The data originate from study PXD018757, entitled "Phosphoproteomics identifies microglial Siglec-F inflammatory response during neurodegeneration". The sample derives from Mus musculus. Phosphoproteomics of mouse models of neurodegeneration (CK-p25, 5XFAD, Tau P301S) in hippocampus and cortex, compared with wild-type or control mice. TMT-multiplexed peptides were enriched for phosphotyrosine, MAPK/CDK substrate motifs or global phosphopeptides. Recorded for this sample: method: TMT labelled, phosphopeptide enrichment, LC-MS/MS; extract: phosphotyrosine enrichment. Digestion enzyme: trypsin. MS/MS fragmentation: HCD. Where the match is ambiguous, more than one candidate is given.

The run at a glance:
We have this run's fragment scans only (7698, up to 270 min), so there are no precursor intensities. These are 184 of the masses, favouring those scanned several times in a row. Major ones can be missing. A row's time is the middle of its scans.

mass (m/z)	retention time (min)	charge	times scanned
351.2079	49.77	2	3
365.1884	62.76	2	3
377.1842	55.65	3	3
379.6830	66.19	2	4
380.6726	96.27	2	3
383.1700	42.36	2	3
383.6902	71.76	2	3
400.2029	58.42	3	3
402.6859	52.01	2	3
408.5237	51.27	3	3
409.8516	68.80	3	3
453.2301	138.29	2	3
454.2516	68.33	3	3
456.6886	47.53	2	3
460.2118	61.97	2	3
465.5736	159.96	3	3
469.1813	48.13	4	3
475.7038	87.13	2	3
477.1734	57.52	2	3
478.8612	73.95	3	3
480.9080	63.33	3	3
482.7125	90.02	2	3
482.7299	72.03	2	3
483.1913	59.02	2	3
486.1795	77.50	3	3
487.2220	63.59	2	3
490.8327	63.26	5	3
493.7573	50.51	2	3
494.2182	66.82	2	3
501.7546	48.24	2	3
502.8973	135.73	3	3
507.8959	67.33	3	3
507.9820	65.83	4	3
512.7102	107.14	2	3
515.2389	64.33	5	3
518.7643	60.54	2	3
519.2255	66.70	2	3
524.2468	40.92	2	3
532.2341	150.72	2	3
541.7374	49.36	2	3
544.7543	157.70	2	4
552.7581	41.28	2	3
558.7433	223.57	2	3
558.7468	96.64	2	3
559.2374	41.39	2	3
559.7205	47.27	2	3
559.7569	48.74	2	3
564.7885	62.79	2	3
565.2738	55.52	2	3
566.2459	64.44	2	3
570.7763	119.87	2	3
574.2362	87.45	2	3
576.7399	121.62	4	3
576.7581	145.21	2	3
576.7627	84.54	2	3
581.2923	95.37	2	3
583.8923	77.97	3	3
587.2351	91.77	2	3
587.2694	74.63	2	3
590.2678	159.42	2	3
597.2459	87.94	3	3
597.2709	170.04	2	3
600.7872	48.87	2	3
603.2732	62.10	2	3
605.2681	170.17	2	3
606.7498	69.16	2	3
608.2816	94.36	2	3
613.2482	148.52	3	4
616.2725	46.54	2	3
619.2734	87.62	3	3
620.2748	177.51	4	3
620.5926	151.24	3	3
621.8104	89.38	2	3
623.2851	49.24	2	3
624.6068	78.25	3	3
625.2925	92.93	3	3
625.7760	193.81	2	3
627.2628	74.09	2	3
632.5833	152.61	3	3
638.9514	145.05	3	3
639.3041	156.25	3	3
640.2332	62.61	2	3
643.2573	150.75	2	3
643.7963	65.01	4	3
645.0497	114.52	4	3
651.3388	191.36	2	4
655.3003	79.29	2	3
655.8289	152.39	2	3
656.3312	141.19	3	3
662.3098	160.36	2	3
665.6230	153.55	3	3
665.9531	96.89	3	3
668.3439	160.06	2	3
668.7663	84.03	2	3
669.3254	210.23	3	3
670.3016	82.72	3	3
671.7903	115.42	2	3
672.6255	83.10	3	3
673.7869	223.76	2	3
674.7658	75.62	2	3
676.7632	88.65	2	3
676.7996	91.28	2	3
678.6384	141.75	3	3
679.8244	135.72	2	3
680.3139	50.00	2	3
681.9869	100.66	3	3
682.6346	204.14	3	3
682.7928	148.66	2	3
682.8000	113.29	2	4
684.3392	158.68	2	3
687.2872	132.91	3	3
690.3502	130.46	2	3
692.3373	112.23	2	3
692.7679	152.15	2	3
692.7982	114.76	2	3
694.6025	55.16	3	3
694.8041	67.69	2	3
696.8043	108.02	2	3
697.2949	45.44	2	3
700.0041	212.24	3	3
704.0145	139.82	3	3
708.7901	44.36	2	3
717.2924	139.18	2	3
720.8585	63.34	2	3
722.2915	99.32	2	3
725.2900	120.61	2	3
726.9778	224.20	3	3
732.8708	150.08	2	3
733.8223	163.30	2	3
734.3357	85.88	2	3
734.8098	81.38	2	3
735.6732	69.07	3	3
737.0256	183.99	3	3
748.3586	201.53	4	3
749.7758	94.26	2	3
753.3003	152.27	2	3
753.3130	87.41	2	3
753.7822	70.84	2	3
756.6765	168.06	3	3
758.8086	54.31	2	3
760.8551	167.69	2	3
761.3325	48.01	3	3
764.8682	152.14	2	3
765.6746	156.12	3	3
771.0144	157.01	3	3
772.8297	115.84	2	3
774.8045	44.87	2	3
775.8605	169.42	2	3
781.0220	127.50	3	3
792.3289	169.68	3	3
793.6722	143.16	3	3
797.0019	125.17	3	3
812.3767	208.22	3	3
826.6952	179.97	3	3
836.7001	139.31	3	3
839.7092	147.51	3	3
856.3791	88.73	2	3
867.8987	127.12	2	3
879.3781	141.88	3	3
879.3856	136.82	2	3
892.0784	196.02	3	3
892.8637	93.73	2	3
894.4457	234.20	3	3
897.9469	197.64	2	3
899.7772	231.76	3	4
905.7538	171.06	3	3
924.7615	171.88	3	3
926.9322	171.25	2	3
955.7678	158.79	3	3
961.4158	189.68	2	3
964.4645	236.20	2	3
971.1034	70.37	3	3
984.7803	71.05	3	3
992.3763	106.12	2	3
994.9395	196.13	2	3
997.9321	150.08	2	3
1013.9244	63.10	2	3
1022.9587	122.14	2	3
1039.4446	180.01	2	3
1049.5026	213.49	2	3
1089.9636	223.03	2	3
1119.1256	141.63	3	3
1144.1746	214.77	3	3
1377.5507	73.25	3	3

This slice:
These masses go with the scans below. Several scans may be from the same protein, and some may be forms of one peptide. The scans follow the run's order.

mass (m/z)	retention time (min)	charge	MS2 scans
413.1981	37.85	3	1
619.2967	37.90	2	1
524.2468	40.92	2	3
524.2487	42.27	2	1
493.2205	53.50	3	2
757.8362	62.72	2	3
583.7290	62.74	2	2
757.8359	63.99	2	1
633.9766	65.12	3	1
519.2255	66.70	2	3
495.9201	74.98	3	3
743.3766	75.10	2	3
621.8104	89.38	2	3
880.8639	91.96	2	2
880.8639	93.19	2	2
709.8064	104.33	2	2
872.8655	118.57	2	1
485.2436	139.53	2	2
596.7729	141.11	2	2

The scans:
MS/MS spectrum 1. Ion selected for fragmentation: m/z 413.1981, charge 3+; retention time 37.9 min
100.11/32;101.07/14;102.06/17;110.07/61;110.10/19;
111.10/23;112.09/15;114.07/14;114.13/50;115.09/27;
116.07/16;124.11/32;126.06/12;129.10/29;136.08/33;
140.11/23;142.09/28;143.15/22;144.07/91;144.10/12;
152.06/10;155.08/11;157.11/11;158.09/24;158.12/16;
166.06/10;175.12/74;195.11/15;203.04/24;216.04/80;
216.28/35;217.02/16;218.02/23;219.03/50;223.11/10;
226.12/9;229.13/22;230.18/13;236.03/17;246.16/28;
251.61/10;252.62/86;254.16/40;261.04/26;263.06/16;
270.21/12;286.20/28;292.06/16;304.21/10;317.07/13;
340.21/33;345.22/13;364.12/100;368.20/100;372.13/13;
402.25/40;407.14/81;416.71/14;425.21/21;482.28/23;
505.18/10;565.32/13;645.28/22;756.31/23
Sequence: RPGGPQY(+79.97)GVAR (confidence 99%)
From: Protein-tyrosine kinase 2-beta (Ptk2b, Q9QVP9)
Fragment ions:
Imm-Q	101.07
Imm-R-NH3	112.09
Imm-Y	136.08
y1-H2O	157.11
y1-NH3	158.09
y1	175.12
Imm-Y(ph)	216.04
y2-NH3	229.13
y2	246.16
b2	254.16
a4	340.21
y3	345.22
b4	368.20
y4	402.25
y5	645.28
y6-NH3	756.31

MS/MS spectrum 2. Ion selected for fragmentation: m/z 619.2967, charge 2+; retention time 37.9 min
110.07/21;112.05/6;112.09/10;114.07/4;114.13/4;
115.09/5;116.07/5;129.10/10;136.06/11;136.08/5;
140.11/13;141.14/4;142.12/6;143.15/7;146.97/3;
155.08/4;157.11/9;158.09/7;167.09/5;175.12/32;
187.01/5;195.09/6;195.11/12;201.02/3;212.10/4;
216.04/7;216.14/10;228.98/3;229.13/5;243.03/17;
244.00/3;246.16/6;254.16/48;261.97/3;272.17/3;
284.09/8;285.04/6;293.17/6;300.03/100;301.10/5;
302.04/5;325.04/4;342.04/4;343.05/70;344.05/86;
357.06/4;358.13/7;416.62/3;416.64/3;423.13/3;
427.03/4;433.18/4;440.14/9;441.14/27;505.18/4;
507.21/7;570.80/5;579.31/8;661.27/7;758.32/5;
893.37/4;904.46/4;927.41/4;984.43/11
The same neutral mass as scan 1, in a different charge state and at about the same time. Shared peaks include scan 1's b2, y1 and y2.
Sequence: RPGGPQY(+79.97)GVAR (confidence 99%)
From: Protein-tyrosine kinase 2-beta (Ptk2b, Q9QVP9)
Fragment ions:
Imm-R-NH3	112.09
Imm-Y	136.08
y1-H2O	157.11
y1-NH3	158.09
y1	175.12
Imm-Y(ph)	216.04
y2-NH3	229.13
y2	246.16
b2	254.16
b3-H2O	293.17
b8	893.37
y8	927.41
y9	984.43

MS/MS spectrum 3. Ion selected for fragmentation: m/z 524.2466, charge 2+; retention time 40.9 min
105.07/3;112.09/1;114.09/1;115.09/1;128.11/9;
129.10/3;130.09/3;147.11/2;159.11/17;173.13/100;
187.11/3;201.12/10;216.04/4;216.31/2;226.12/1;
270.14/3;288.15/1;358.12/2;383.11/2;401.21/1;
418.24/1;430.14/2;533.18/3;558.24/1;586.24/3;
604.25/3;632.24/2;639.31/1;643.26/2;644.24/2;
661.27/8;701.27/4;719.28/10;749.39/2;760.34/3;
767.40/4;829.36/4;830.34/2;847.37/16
Sequence: SISVY(+79.97)RDK (confidence 99%)
From: Thy-1 membrane glycoprotein (Thy1, P01831)
Fragment ions:
Imm-R-NH3	112.09
y1-H2O	129.10
y1-NH3	130.09
y1	147.11
internal SV-CO	159.11
a2	173.13
internal SV	187.11
b2	201.12
Imm-Y(ph)	216.04
b3-H2O	270.14
b3	288.15
y3-NH3	401.21
y3	418.24
internal SVY(+79.97)	430.14
internal SVY(+79.97)R	586.24
y4-H2O	643.26
y4-NH3	644.24
y4	661.27
y5	760.34
y6-H2O	829.36
y6-NH3	830.34
y6	847.37

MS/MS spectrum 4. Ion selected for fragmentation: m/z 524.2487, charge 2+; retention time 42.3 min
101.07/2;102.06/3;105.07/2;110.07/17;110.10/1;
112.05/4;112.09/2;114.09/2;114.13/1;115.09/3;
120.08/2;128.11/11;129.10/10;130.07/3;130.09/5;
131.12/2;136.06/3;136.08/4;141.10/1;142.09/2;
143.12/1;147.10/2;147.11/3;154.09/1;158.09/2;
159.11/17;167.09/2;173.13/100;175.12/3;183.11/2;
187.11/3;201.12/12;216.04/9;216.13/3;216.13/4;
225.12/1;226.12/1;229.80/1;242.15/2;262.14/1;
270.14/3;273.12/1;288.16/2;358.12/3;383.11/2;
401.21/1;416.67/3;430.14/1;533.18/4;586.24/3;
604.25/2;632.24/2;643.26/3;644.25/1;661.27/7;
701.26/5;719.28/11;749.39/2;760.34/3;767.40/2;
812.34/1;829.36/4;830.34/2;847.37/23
Same precursor as scan 3. The peaks in common include scan 3's b2, b3, y1, y4, y5 and y6.
Sequence: SISVY(+79.97)RDK (confidence 98%)
From: Thy-1 membrane glycoprotein (Thy1, P01831)
Fragment ions:
Imm-R-NH3	112.09
y1-H2O	129.10
y1-NH3	130.09
Imm-Y	136.08
y1	147.11
internal SV-CO	159.11
a2	173.13
b2-H2O	183.11
internal SV	187.11
b2	201.12
Imm-Y(ph)	216.04
y2	262.14
b3-H2O	270.14
b3	288.16
y3-NH3	401.21
internal SVY(+79.97)	430.14
internal SVY(+79.97)R	586.24
y4-H2O	643.26
y4-NH3	644.25
y4	661.27
y5	760.34
y6-H2O	829.36
y6-NH3	830.34
y6	847.37

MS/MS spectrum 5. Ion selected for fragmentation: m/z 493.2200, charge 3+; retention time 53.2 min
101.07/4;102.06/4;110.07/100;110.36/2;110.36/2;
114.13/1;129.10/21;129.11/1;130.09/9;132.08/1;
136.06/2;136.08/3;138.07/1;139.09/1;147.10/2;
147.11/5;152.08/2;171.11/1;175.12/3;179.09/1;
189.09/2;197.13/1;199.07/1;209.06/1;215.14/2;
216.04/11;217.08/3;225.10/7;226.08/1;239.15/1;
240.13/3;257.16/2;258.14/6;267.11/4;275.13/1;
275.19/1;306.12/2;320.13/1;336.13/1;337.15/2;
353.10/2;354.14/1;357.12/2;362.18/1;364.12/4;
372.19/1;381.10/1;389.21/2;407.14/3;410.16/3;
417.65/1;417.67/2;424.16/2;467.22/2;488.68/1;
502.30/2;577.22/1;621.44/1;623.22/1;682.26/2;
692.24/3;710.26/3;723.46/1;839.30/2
Sequence: HSELY(+79.97)HELNQK (confidence 99%)
From: Adhesion G protein-coupled receptor B2 (Adgrb2, Q8CGM1)
Fragment ions:
Imm-Q	101.07
Imm-E	102.06
Imm-H	110.07
y1-H2O	129.10
y1-NH3	130.09
Imm-Y	136.08
y1	147.11
internal SE-CO	189.09
internal SE-H2O	199.07
Imm-Y(ph)	216.04
internal SE	217.08
b2	225.10
y2-H2O	257.16
y2-NH3	258.14
internal HE	267.11
b3-H2O	336.13
internal Y(+79.97)H-CO	353.10
b3	354.14
internal LY(+79.97)	357.12
y3-NH3	372.19
internal Y(+79.97)H	381.10
y3	389.21
b6²⁺	424.16
b4	467.22
b7²⁺	488.68
y4	502.30
internal ELY(+79.97)H	623.22
a5	682.26
b5-H2O	692.24
b5	710.26

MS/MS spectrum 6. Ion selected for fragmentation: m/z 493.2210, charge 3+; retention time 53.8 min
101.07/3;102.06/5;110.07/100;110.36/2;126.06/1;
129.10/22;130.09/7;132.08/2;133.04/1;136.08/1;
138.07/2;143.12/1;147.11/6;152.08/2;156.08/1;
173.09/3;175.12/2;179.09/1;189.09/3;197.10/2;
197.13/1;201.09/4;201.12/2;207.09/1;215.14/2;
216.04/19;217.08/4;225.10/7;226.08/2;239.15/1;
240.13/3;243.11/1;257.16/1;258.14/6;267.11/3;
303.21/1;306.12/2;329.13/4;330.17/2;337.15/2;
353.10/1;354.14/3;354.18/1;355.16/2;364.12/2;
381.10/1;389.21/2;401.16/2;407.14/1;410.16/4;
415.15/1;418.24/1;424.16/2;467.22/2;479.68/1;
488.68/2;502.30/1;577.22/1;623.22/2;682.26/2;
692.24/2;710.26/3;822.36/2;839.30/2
The same precursor as scan 5. Shared peaks include that scan's b3, b4, b5, b6²⁺, b7²⁺, y1, y3 and y4.
Sequence: HSELY(+79.97)HELNQK (confidence 99%)
From: Adhesion G protein-coupled receptor B2 (Adgrb2, Q8CGM1)
Fragment ions:
Imm-Q	101.07
Imm-E	102.06
Imm-H	110.07
y1-H2O	129.10
y1-NH3	130.09
Imm-Y	136.08
y1	147.11
internal SE-CO	189.09
a2	197.10
b2-H2O	207.09
Imm-Y(ph)	216.04
internal SE	217.08
b2	225.10
internal NQ	243.11
y2-H2O	257.16
y2-NH3	258.14
internal HE	267.11
internal SEL	330.17
internal Y(+79.97)H-CO	353.10
b3	354.14
internal Y(+79.97)H	381.10
y3	389.21
b6-H2O²⁺	415.15
b6²⁺	424.16
b4	467.22
b7-H2O²⁺	479.68
b7²⁺	488.68
y4	502.30
internal ELY(+79.97)H	623.22
a5	682.26
b5-H2O	692.24
b5	710.26

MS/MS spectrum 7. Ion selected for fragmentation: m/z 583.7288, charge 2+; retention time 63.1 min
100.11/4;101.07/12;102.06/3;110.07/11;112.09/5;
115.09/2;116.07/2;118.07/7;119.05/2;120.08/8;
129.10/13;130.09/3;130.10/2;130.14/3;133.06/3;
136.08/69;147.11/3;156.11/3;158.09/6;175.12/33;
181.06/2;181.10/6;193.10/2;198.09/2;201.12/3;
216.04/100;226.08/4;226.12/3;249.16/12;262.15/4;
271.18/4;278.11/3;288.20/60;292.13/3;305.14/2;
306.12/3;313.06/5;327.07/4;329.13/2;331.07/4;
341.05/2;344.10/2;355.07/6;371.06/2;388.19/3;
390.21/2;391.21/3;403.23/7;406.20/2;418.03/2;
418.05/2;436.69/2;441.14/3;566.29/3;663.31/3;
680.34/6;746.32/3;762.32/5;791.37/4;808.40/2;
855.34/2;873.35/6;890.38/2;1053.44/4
Sequence: Y(+79.97)DQNYDIR (confidence 99%)
From: AP-3 complex subunit beta-1 (Ap3b1, Q9Z1T1) (or a close relative)
Fragment ions:
Imm-Q	101.07
Imm-R-NH3	112.09
Imm-Y	136.08
y1-NH3	158.09
y1	175.12
a1	216.04
y2-NH3	271.18
internal NY	278.11
y2	288.20
a2	331.07
b2-H2O	341.05
y3	403.23
y4	566.29
y5-NH3	663.31
y5	680.34
y6-NH3	791.37
y6	808.40

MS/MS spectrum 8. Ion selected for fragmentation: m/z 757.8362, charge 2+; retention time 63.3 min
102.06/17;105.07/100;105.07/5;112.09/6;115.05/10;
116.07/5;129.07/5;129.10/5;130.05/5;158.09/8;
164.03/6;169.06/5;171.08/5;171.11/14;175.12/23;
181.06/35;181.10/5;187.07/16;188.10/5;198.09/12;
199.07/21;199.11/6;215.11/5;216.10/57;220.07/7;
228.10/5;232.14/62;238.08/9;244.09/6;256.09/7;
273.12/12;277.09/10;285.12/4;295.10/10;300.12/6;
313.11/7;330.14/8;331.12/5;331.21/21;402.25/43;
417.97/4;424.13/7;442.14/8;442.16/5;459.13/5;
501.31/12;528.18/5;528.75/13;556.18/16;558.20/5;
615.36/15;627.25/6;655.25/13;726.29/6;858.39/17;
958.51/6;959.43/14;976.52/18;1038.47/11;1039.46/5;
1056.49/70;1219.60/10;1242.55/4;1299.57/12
Sequence: SQGGEPTY(+79.97)NVAVGR (confidence 99%)
From: Profilin-2 (Pfn2, Q9JJV2)
Fragment ions:
Imm-E	102.06
Imm-R-NH3	112.09
internal GG	115.05
y1-NH3	158.09
internal GE-H2O	169.06
internal VA	171.11
y1	175.12
internal PT-H2O	181.10
internal GE	187.07
a2	188.10
b2-H2O	198.09
b2-NH3	199.07
internal PT	199.11
y2-NH3	215.11
b2	216.10
y2	232.14
internal GGE	244.09
b3-NH3	256.09
b3	273.12
b4-NH3	313.11
b4	330.14
y3	331.21
y4	402.25
internal PTY(+79.97)-H2O	424.13
internal PTY(+79.97)	442.14
b5-NH3	442.16
internal TY(+79.97)N	459.13
y5	501.31
internal Y(+79.97)NVA	528.18
y9²⁺	528.75
internal PTY(+79.97)N	556.18
internal TY(+79.97)NV	558.20
y6	615.36
internal PTY(+79.97)NV	655.25
internal PTY(+79.97)NVA	726.29
y7	858.39
y8	959.43
y9-H2O	1038.47
y9-NH3	1039.46
y9	1056.49
y11	1242.55
y12	1299.57

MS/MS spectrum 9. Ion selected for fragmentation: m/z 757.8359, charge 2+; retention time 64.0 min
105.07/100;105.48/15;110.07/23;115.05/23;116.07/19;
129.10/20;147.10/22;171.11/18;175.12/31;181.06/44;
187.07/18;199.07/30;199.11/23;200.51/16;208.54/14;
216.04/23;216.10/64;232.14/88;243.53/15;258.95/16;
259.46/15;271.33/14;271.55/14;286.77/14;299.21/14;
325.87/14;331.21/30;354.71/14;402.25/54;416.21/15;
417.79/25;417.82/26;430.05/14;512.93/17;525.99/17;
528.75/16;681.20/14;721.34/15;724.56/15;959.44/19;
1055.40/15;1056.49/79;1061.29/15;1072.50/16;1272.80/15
Same precursor as scan 8. Shared peaks include that scan's b2, y1, y2, y3, y4, y8, y9 and y9²⁺.
Sequence: SQGGEPTY(+79.97)NVAVGR (confidence 98%)
From: Profilin-2 (Pfn2, Q9JJV2)
Fragment ions:
y1	175.12
b2-NH3	199.07
Imm-Y(ph)	216.04
b2	216.10
y2	232.14
y3	331.21
y4	402.25
y9²⁺	528.75
y8	959.44
y9	1056.49

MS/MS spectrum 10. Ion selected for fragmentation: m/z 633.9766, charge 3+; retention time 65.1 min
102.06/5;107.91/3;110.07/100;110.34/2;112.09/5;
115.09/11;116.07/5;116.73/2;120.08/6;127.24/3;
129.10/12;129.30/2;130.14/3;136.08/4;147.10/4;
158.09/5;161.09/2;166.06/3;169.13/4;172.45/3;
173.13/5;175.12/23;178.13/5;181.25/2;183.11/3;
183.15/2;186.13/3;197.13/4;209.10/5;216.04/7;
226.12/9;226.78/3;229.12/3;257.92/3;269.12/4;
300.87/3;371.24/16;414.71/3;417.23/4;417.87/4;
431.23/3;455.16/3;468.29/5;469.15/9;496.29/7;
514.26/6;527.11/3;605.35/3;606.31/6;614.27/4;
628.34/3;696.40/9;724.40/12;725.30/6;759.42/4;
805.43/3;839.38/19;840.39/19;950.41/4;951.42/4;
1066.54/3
Sequence: LDERPIHAEPQY(+79.97)PVR (confidence 99%)
From: Cadherin-2 (Cdh2, P15116)
Fragment ions:
Imm-E	102.06
Imm-H	110.07
Imm-R-NH3	112.09
Imm-Y	136.08
y1-NH3	158.09
internal PV-CO	169.13
y1	175.12
internal PV	197.13
internal HA	209.10
Imm-Y(ph)	216.04
internal PQ	226.12
b2	229.12
y3	371.24
b7²⁺	431.23
internal PQY(+79.97)	469.15
internal ERPI	496.29
b4	514.26
y4	614.27
a6	696.40
b6	724.40
y5-NH3	725.30
y6	839.38
y6+i	840.39
y7-H2O	950.41

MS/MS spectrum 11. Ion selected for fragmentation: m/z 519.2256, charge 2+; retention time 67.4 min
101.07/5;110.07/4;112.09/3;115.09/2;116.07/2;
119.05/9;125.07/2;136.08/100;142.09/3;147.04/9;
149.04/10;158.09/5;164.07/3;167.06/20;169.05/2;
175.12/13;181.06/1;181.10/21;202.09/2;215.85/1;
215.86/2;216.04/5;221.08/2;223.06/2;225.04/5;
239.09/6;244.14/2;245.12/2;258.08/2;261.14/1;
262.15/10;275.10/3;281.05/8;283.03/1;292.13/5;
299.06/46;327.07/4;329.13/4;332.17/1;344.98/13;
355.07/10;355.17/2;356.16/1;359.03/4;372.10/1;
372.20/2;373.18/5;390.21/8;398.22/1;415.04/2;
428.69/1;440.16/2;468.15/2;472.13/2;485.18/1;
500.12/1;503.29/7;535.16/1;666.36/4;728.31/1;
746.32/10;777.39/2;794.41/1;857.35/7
Sequence: YQY(+79.97)LNTR (confidence 65%)
From: Protein SPMIP1 (Spmip1, B9EJX3), if the peptide is right
Fragment ions:
Imm-Q	101.07
Imm-R-NH3	112.09
Imm-Y	136.08
y1-NH3	158.09
y1	175.12
Imm-Y(ph)	216.04
b2-NH3	275.10
b2	292.13
y3-H2O	372.20
y3-NH3	373.18
y3	390.21
y6-H2O²⁺	428.69
internal QY(+79.97)L	485.18
y4	503.29
b3	535.16
y5-H2O	728.31
y5	746.32
y6-NH3	857.35

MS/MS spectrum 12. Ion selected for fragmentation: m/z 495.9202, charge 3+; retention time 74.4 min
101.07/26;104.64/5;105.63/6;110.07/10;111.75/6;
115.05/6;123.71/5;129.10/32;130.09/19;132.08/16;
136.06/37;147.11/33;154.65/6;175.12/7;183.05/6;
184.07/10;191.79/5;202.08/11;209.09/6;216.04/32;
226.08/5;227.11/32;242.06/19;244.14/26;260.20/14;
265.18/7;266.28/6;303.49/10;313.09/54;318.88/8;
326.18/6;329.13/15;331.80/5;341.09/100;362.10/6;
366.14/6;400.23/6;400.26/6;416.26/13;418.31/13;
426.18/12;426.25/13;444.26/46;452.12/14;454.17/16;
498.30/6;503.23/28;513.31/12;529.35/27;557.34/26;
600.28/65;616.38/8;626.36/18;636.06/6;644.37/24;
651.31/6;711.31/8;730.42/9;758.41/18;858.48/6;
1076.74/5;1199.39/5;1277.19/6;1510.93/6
Sequence: SRVTLSNQPY(+79.97)IK (confidence 99%)
From: Thy-1 membrane glycoprotein (Thy1, P01831)
Fragment ions:
Imm-Q	101.07
y1-H2O	129.10
y1-NH3	130.09
y1	147.11
Imm-Y(ph)	216.04
b2-NH3	227.11
b2	244.14
y2	260.20
b3-NH3	326.18
a4	416.26
b4-H2O	426.25
b4	444.26
internal PY(+79.97)I	454.17
y3	503.23
a5	529.35
b5	557.34
y4	600.28
a6	616.38
b6-H2O	626.36
b6	644.37
y5-NH3	711.31
a7	730.42
b7	758.41

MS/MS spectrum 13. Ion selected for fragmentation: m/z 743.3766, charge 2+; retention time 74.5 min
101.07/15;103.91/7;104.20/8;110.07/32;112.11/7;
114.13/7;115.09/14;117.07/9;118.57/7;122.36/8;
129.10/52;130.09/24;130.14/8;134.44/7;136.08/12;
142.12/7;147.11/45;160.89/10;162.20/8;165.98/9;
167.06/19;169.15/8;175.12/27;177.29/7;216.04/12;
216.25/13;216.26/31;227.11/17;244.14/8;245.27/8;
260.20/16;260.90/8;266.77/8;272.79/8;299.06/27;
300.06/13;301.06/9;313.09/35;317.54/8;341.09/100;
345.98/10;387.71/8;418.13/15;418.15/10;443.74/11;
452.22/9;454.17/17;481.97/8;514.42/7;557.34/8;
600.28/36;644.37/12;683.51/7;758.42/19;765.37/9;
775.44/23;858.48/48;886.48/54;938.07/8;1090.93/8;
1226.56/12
Same neutral mass as scan 12, in a different charge state and at about the same time. Shared peaks include scan 12's b2, b5, b6, b7, y1, y2 and y4.
Sequence: SRVTLSNQPY(+79.97)IK (confidence 99%)
From: Thy-1 membrane glycoprotein (Thy1, P01831)
Fragment ions:
Imm-Q	101.07
y1-H2O	129.10
y1-NH3	130.09
Imm-Y	136.08
y1	147.11
Imm-Y(ph)	216.04
b2-NH3	227.11
b2	244.14
y2	260.20
b8²⁺	443.74
internal PY(+79.97)I	454.17
b5	557.34
y4	600.28
b6	644.37
b7	758.42
a8	858.48
b8	886.48
b10	1226.56

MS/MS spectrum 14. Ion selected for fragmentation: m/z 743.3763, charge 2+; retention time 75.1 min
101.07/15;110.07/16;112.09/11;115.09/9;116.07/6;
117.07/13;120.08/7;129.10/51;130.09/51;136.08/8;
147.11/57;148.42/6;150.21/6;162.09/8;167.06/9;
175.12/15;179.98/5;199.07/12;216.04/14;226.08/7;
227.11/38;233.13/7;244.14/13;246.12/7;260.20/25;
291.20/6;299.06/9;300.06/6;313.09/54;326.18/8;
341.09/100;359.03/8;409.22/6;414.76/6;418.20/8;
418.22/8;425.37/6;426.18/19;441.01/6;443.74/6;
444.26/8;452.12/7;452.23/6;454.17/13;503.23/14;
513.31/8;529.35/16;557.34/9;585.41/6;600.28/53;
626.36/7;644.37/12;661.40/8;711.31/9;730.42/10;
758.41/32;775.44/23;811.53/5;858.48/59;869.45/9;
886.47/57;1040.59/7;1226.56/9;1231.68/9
The same precursor as scan 13. Recurring here: that scan's b6, b7, b8, b8²⁺, b10, y1, y2 and y4.
Sequence: SRVTLSNQPY(+79.97)IK (confidence 99%)
From: Thy-1 membrane glycoprotein (Thy1, P01831)
Fragment ions:
Imm-Q	101.07
Imm-R-NH3	112.09
y1-H2O	129.10
y1-NH3	130.09
Imm-Y	136.08
y1	147.11
Imm-Y(ph)	216.04
b2-NH3	227.11
b2	244.14
y2	260.20
b3-NH3	326.18
b8²⁺	443.74
b4	444.26
internal PY(+79.97)I	454.17
y3	503.23
a5	529.35
b5	557.34
y4	600.28
b6-H2O	626.36
b6	644.37
y5-NH3	711.31
a7	730.42
b7	758.41
a8	858.48
b8-NH3	869.45
b8	886.47
b10	1226.56

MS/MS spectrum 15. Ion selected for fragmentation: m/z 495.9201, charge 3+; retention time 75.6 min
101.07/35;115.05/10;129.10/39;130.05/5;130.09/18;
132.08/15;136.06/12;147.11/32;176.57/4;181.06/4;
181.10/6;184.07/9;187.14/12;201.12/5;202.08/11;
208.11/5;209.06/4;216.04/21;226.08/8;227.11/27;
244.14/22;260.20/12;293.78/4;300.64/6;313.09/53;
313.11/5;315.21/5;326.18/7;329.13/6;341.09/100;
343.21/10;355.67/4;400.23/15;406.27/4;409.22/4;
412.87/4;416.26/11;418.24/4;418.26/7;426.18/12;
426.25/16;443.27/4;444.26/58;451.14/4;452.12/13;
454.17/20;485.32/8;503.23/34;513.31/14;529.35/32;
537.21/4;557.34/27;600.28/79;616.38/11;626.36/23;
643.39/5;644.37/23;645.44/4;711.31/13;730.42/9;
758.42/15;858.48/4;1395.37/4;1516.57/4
The same neutral mass as scan 13, at another charge. Shared peaks include scan 13's b2, b5, b6, b7, y1, y2 and y4.
Sequence: SRVTLSNQPY(+79.97)IK (confidence 99%)
From: Thy-1 membrane glycoprotein (Thy1, P01831)
Fragment ions:
Imm-Q	101.07
y1-H2O	129.10
y1-NH3	130.09
y1	147.11
internal SN-H2O	184.07
internal VT	201.12
internal SN	202.08
Imm-Y(ph)	216.04
b2-NH3	227.11
b2	244.14
y2	260.20
y4²⁺	300.64
internal PY(+79.97)-CO	313.09
a3	315.21
b3-NH3	326.18
internal PY(+79.97)	341.09
b3	343.21
a4	416.26
b4-H2O	426.25
b4	444.26
internal PY(+79.97)I	454.17
y3	503.23
a5	529.35
b5	557.34
y4	600.28
a6	616.38
b6-H2O	626.36
b6	644.37
y5-NH3	711.31
a7	730.42
b7	758.42

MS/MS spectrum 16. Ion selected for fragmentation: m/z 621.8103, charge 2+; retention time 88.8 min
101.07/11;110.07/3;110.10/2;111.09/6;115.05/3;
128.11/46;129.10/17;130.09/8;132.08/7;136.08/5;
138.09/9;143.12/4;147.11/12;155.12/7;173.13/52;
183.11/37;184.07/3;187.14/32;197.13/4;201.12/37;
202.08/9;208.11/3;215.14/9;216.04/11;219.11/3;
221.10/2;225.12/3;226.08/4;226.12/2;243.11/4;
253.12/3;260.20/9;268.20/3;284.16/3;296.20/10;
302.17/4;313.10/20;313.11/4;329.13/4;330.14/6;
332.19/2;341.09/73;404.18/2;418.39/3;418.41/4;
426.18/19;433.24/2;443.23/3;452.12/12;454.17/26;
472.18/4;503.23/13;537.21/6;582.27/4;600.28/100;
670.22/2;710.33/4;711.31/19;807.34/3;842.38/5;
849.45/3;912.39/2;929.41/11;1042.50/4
Relative to scan 14, this peptide measures about 243.13 Da lighter. Recurring here: scan 14's y1, y2, y3 and y4. Moved by the same mass: that scan's b4 to 201.12 (b2 here).
Sequence: VTLSNQPY(+79.97)IK (confidence 99%)
From: Thy-1 membrane glycoprotein (Thy1, P01831)
Fragment ions:
Imm-Q	101.07
y1-H2O	129.10
y1-NH3	130.09
Imm-Y	136.08
y1	147.11
a2	173.13
b2-H2O	183.11
internal SN-H2O	184.07
internal TL-CO	187.14
internal TL-H2O	197.13
b2	201.12
internal SN	202.08
internal TL	215.14
Imm-Y(ph)	216.04
internal QP	226.12
internal NQ	243.11
y2	260.20
internal TLS-H2O	284.16
b3-H2O	296.20
internal TLS	302.17
internal PY(+79.97)-CO	313.10
internal SNQ	330.14
internal PY(+79.97)	341.09
internal LSNQ	443.23
internal PY(+79.97)I	454.17
y3	503.23
y4-H2O	582.27
y4	600.28
y5-NH3	711.31
y6	842.38
y7-NH3	912.39
y7	929.41
y8	1042.50

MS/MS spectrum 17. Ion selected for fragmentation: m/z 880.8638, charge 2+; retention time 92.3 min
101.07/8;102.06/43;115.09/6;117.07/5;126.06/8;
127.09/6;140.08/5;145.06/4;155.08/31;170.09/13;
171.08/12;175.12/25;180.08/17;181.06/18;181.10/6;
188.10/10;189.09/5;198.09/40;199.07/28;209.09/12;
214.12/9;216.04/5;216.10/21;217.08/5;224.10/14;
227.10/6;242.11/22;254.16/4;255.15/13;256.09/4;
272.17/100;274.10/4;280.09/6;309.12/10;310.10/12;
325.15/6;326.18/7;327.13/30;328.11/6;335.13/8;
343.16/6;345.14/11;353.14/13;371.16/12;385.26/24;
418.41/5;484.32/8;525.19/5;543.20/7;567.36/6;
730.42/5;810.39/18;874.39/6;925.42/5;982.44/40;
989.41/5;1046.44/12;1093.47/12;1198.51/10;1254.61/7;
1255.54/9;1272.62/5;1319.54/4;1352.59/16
Sequence: QSEPGSEGDY(+79.97)M(+15.99)VLPR (confidence 99%)
From: Adhesion G protein-coupled receptor B2 (Adgrb2, Q8CGM1)
Fragment ions:
a1	101.07
Imm-E	102.06
internal GS-CO	117.07
internal PG-CO	127.09
internal GS	145.06
internal PG	155.08
y1	175.12
a2	188.10
internal SE-CO	189.09
b2-H2O	198.09
b2-NH3	199.07
internal EP-H2O	209.09
Imm-Y(ph)	216.04
b2	216.10
internal SE	217.08
internal PGS-H2O	224.10
internal EP	227.10
internal PGS	242.11
y2-H2O	254.16
y2-NH3	255.15
internal GSE-H2O	256.09
y2	272.17
internal GSE	274.10
b3-H2O	327.13
b3-NH3	328.11
b3	345.14
internal SEPG	371.16
y3	385.26
y4	484.32
internal PGSEGD	543.20
y5-CH4SO	567.36
y6-CH4SO	810.39
y6	874.39
y7-CH4SO	925.42
y8-CH4SO	982.44
y7	989.41
y8	1046.44
y10-CH4SO	1198.51
y11-CH4SO	1255.54
y11	1319.54
y12-CH4SO	1352.59

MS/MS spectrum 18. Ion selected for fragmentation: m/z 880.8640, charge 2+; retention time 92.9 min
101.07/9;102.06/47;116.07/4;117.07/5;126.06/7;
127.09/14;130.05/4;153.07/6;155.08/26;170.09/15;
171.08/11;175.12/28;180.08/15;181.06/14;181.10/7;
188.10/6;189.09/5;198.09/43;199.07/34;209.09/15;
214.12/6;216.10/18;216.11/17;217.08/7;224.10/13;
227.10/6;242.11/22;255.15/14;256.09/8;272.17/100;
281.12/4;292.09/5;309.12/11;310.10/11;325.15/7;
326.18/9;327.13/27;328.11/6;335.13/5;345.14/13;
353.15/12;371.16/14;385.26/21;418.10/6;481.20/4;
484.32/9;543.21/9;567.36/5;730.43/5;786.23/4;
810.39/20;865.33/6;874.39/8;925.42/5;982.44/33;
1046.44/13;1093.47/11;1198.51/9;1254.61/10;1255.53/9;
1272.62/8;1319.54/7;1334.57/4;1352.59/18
Same precursor as scan 17. Shared peaks include that scan's b3, y1, y2, y3, y4, y6, y8 and y11.
Sequence: QSEPGSEGDY(+79.97)M(+15.99)VLPR (confidence 99%)
From: Adhesion G protein-coupled receptor B2 (Adgrb2, Q8CGM1)
Fragment ions:
a1	101.07
Imm-E	102.06
internal PG-CO	127.09
internal PG	155.08
y1	175.12
a2	188.10
internal SE-CO	189.09
b2-H2O	198.09
b2-NH3	199.07
internal EP-H2O	209.09
b2	216.10
internal SE	217.08
internal PGS-H2O	224.10
internal EP	227.10
internal PGS	242.11
y2-NH3	255.15
y2	272.17
b3-H2O	327.13
b3-NH3	328.11
b3	345.14
internal SEPG	371.16
y3	385.26
b5-H2O	481.20
y4	484.32
internal PGSEGD	543.21
y5-CH4SO	567.36
y6-CH4SO	810.39
y6	874.39
y7-CH4SO	925.42
y8-CH4SO	982.44
y8	1046.44
y10-CH4SO	1198.51
y11-CH4SO	1255.53
y11	1319.54
y12-CH4SO	1352.59

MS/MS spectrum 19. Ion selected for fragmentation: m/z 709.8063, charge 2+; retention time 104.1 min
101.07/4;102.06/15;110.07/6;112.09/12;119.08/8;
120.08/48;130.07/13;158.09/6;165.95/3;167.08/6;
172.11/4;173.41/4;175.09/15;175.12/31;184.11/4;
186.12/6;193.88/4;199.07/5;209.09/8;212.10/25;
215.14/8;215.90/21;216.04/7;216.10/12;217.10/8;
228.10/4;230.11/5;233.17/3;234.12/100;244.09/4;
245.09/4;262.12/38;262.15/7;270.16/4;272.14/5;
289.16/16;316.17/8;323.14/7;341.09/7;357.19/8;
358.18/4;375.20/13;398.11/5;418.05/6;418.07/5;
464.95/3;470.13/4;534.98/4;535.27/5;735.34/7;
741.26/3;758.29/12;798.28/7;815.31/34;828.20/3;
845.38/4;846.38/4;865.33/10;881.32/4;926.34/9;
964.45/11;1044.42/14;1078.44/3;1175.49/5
Sequence: NFITQGPY(+79.97)ENR (confidence 99%)
From: V-type proton ATPase subunit B, brain isoform (Atp6v1b2, P62814) (or a close relative)
Fragment ions:
Imm-Q	101.07
Imm-E	102.06
Imm-R-NH3	112.09
Imm-F	120.08
y1-NH3	158.09
y1	175.12
internal TQ-H2O	212.10
internal IT	215.14
Imm-Y(ph)	216.04
internal EN-CO	216.10
internal TQ	230.11
a2	234.12
internal EN	244.09
b2-NH3	245.09
b2	262.12
y2-NH3	272.14
y2	289.16
internal PY(+79.97)	341.09
b3-H2O	357.19
b3-NH3	358.18
b3	375.20
internal GPY(+79.97)	398.11
internal PY(+79.97)E	470.13
y5-NH3	741.26
y5	758.29
y6-NH3	798.28
y6	815.31
y7-NH3	926.34
y8	1044.42

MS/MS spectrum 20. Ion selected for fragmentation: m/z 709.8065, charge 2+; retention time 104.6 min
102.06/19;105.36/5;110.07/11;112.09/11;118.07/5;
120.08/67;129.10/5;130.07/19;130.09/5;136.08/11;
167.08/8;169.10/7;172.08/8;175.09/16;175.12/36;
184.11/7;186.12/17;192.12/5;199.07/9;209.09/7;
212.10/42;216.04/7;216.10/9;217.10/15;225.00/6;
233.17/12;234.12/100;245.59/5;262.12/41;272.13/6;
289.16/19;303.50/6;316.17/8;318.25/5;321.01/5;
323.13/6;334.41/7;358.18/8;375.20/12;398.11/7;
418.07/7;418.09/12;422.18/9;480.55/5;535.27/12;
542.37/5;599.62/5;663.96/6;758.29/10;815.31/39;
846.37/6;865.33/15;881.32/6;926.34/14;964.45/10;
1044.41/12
The same precursor as scan 19. Shared peaks include scan 19's b2, b3, y1, y2, y5, y6 and y8.
Sequence: NFITQGPY(+79.97)ENR (confidence 98%)
From: V-type proton ATPase subunit B, brain isoform (Atp6v1b2, P62814) (or a close relative)
Fragment ions:
Imm-E	102.06
Imm-R-NH3	112.09
Imm-F	120.08
Imm-Y	136.08
y1	175.12
Imm-Y(ph)	216.04
a2	234.12
b2	262.12
y2-NH3	272.13
y2	289.16
b3-NH3	358.18
b3	375.20
internal GPY(+79.97)	398.11
y5	758.29
y6	815.31
y7-NH3	926.34
y8	1044.41

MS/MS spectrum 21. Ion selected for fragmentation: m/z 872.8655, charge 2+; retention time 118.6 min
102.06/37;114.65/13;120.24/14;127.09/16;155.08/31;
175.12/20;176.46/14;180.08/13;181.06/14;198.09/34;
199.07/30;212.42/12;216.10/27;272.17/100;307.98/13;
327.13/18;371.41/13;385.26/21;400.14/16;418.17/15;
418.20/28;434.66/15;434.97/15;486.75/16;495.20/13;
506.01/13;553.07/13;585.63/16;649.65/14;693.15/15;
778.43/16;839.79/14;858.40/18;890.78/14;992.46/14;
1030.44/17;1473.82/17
Compared with scan 17, this peptide measures about 16.00 Da lighter. Shared peaks include that scan's b2, y1, y2 and y3. Shifted by that mass: scan 17's y6 to 858.40, y8 to 1030.44.
Sequence: QSEPGSEGDY(+79.97)MVLPR (confidence 90%)
From: Adhesion G protein-coupled receptor B2 (Adgrb2, Q8CGM1)
Fragment ions:
Imm-E	102.06
y1	175.12
b2-H2O	198.09
b2-NH3	199.07
b2	216.10
y2	272.17
b3-H2O	327.13
y3	385.26
y6	858.40
y8	1030.44

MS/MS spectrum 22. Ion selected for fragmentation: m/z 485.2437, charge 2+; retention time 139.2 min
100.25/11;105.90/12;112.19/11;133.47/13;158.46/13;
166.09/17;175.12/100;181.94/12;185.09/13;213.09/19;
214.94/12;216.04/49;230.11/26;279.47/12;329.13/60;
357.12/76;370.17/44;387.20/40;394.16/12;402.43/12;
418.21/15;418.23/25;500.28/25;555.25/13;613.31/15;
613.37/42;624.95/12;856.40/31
Sequence: IY(+79.97)LLPDR (confidence 99%)
From: Synaptotagmin-3 (Syt3, O35681) (or a close relative)
Fragment ions:
y1	175.12
internal PD-CO	185.09
internal PD	213.09
Imm-Y(ph)	216.04
a2	329.13
b2	357.12
y3-NH3	370.17
y3	387.20
y4	500.28
y5	613.37
y6	856.40

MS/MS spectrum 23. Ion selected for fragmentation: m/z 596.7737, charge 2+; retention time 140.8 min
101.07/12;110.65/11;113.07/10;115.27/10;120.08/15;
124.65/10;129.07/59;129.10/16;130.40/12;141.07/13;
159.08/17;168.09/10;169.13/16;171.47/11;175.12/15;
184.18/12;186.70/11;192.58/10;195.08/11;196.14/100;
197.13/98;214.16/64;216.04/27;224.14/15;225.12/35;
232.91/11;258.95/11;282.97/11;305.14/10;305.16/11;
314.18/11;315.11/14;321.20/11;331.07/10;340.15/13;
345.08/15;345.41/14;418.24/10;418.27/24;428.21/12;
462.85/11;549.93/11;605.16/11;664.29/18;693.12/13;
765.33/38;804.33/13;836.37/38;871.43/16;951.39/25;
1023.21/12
Sequence: QIDATY(+79.97)VRF (confidence 90%)
From: Protein phosphatase 1 regulatory subunit 7 (Ppp1r7, Q3UM45)
Fragment ions:
a1	101.07
Imm-F	120.08
a2	214.16
Imm-Y(ph)	216.04
b2-H2O	224.14
b2-NH3	225.12
y2-NH3	305.16
b3-NH3	340.15
b4	428.21
y4	664.29
y5	765.33
y6	836.37
y7	951.39

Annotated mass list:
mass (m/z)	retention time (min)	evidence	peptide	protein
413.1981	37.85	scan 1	RPGGPQY(+79.97)GVAR	Ptk2b
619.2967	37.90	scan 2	RPGGPQY(+79.97)GVAR	Ptk2b
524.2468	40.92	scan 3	SISVY(+79.97)RDK	Thy1
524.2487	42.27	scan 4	SISVY(+79.97)RDK	Thy1
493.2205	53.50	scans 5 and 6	HSELY(+79.97)HELNQK	Adgrb2
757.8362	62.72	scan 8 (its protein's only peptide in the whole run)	SQGGEPTY(+79.97)NVAVGR	Pfn2 (rests on one peptide)
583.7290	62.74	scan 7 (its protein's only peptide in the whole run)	Y(+79.97)DQNYDIR	Ap3b1 (or a close relative) (rests on one peptide)
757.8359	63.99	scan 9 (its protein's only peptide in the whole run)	SQGGEPTY(+79.97)NVAVGR	Pfn2 (rests on one peptide)
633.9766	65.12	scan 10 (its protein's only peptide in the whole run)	LDERPIHAEPQY(+79.97)PVR	Cdh2 (rests on one peptide)
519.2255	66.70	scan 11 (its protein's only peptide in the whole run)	YQY(+79.97)LNTR (uncertain)	Spmip1, if the peptide is right (rests on one peptide)
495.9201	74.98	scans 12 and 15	SRVTLSNQPY(+79.97)IK	Thy1
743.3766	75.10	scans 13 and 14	SRVTLSNQPY(+79.97)IK	Thy1
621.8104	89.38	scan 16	VTLSNQPY(+79.97)IK	Thy1
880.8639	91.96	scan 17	QSEPGSEGDY(+79.97)M(+15.99)VLPR	Adgrb2
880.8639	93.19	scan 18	QSEPGSEGDY(+79.97)M(+15.99)VLPR	Adgrb2
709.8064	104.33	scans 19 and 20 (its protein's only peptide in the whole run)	NFITQGPY(+79.97)ENR	Atp6v1b2 (or a close relative) (rests on one peptide)
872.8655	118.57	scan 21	QSEPGSEGDY(+79.97)MVLPR	Adgrb2
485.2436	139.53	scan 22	IY(+79.97)LLPDR	Syt3 (or a close relative)
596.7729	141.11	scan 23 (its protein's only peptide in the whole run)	QIDATY(+79.97)VRF	Ppp1r7 (rests on one peptide)

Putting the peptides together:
- Scans 3, 4, 12, 13, 14, 15 and 16: 3 peptides of Thy-1 membrane glycoprotein (Thy1, P01831). These scans cover residues 77-88 and 120-127 of its 162 residues.
- Scans 5, 6, 17, 18 and 21: 2 peptides of Adhesion G protein-coupled receptor B2 (Adgrb2, Q8CGM1). These scans cover residues 1336-1350 and 1475-1485 of its 1561 residues.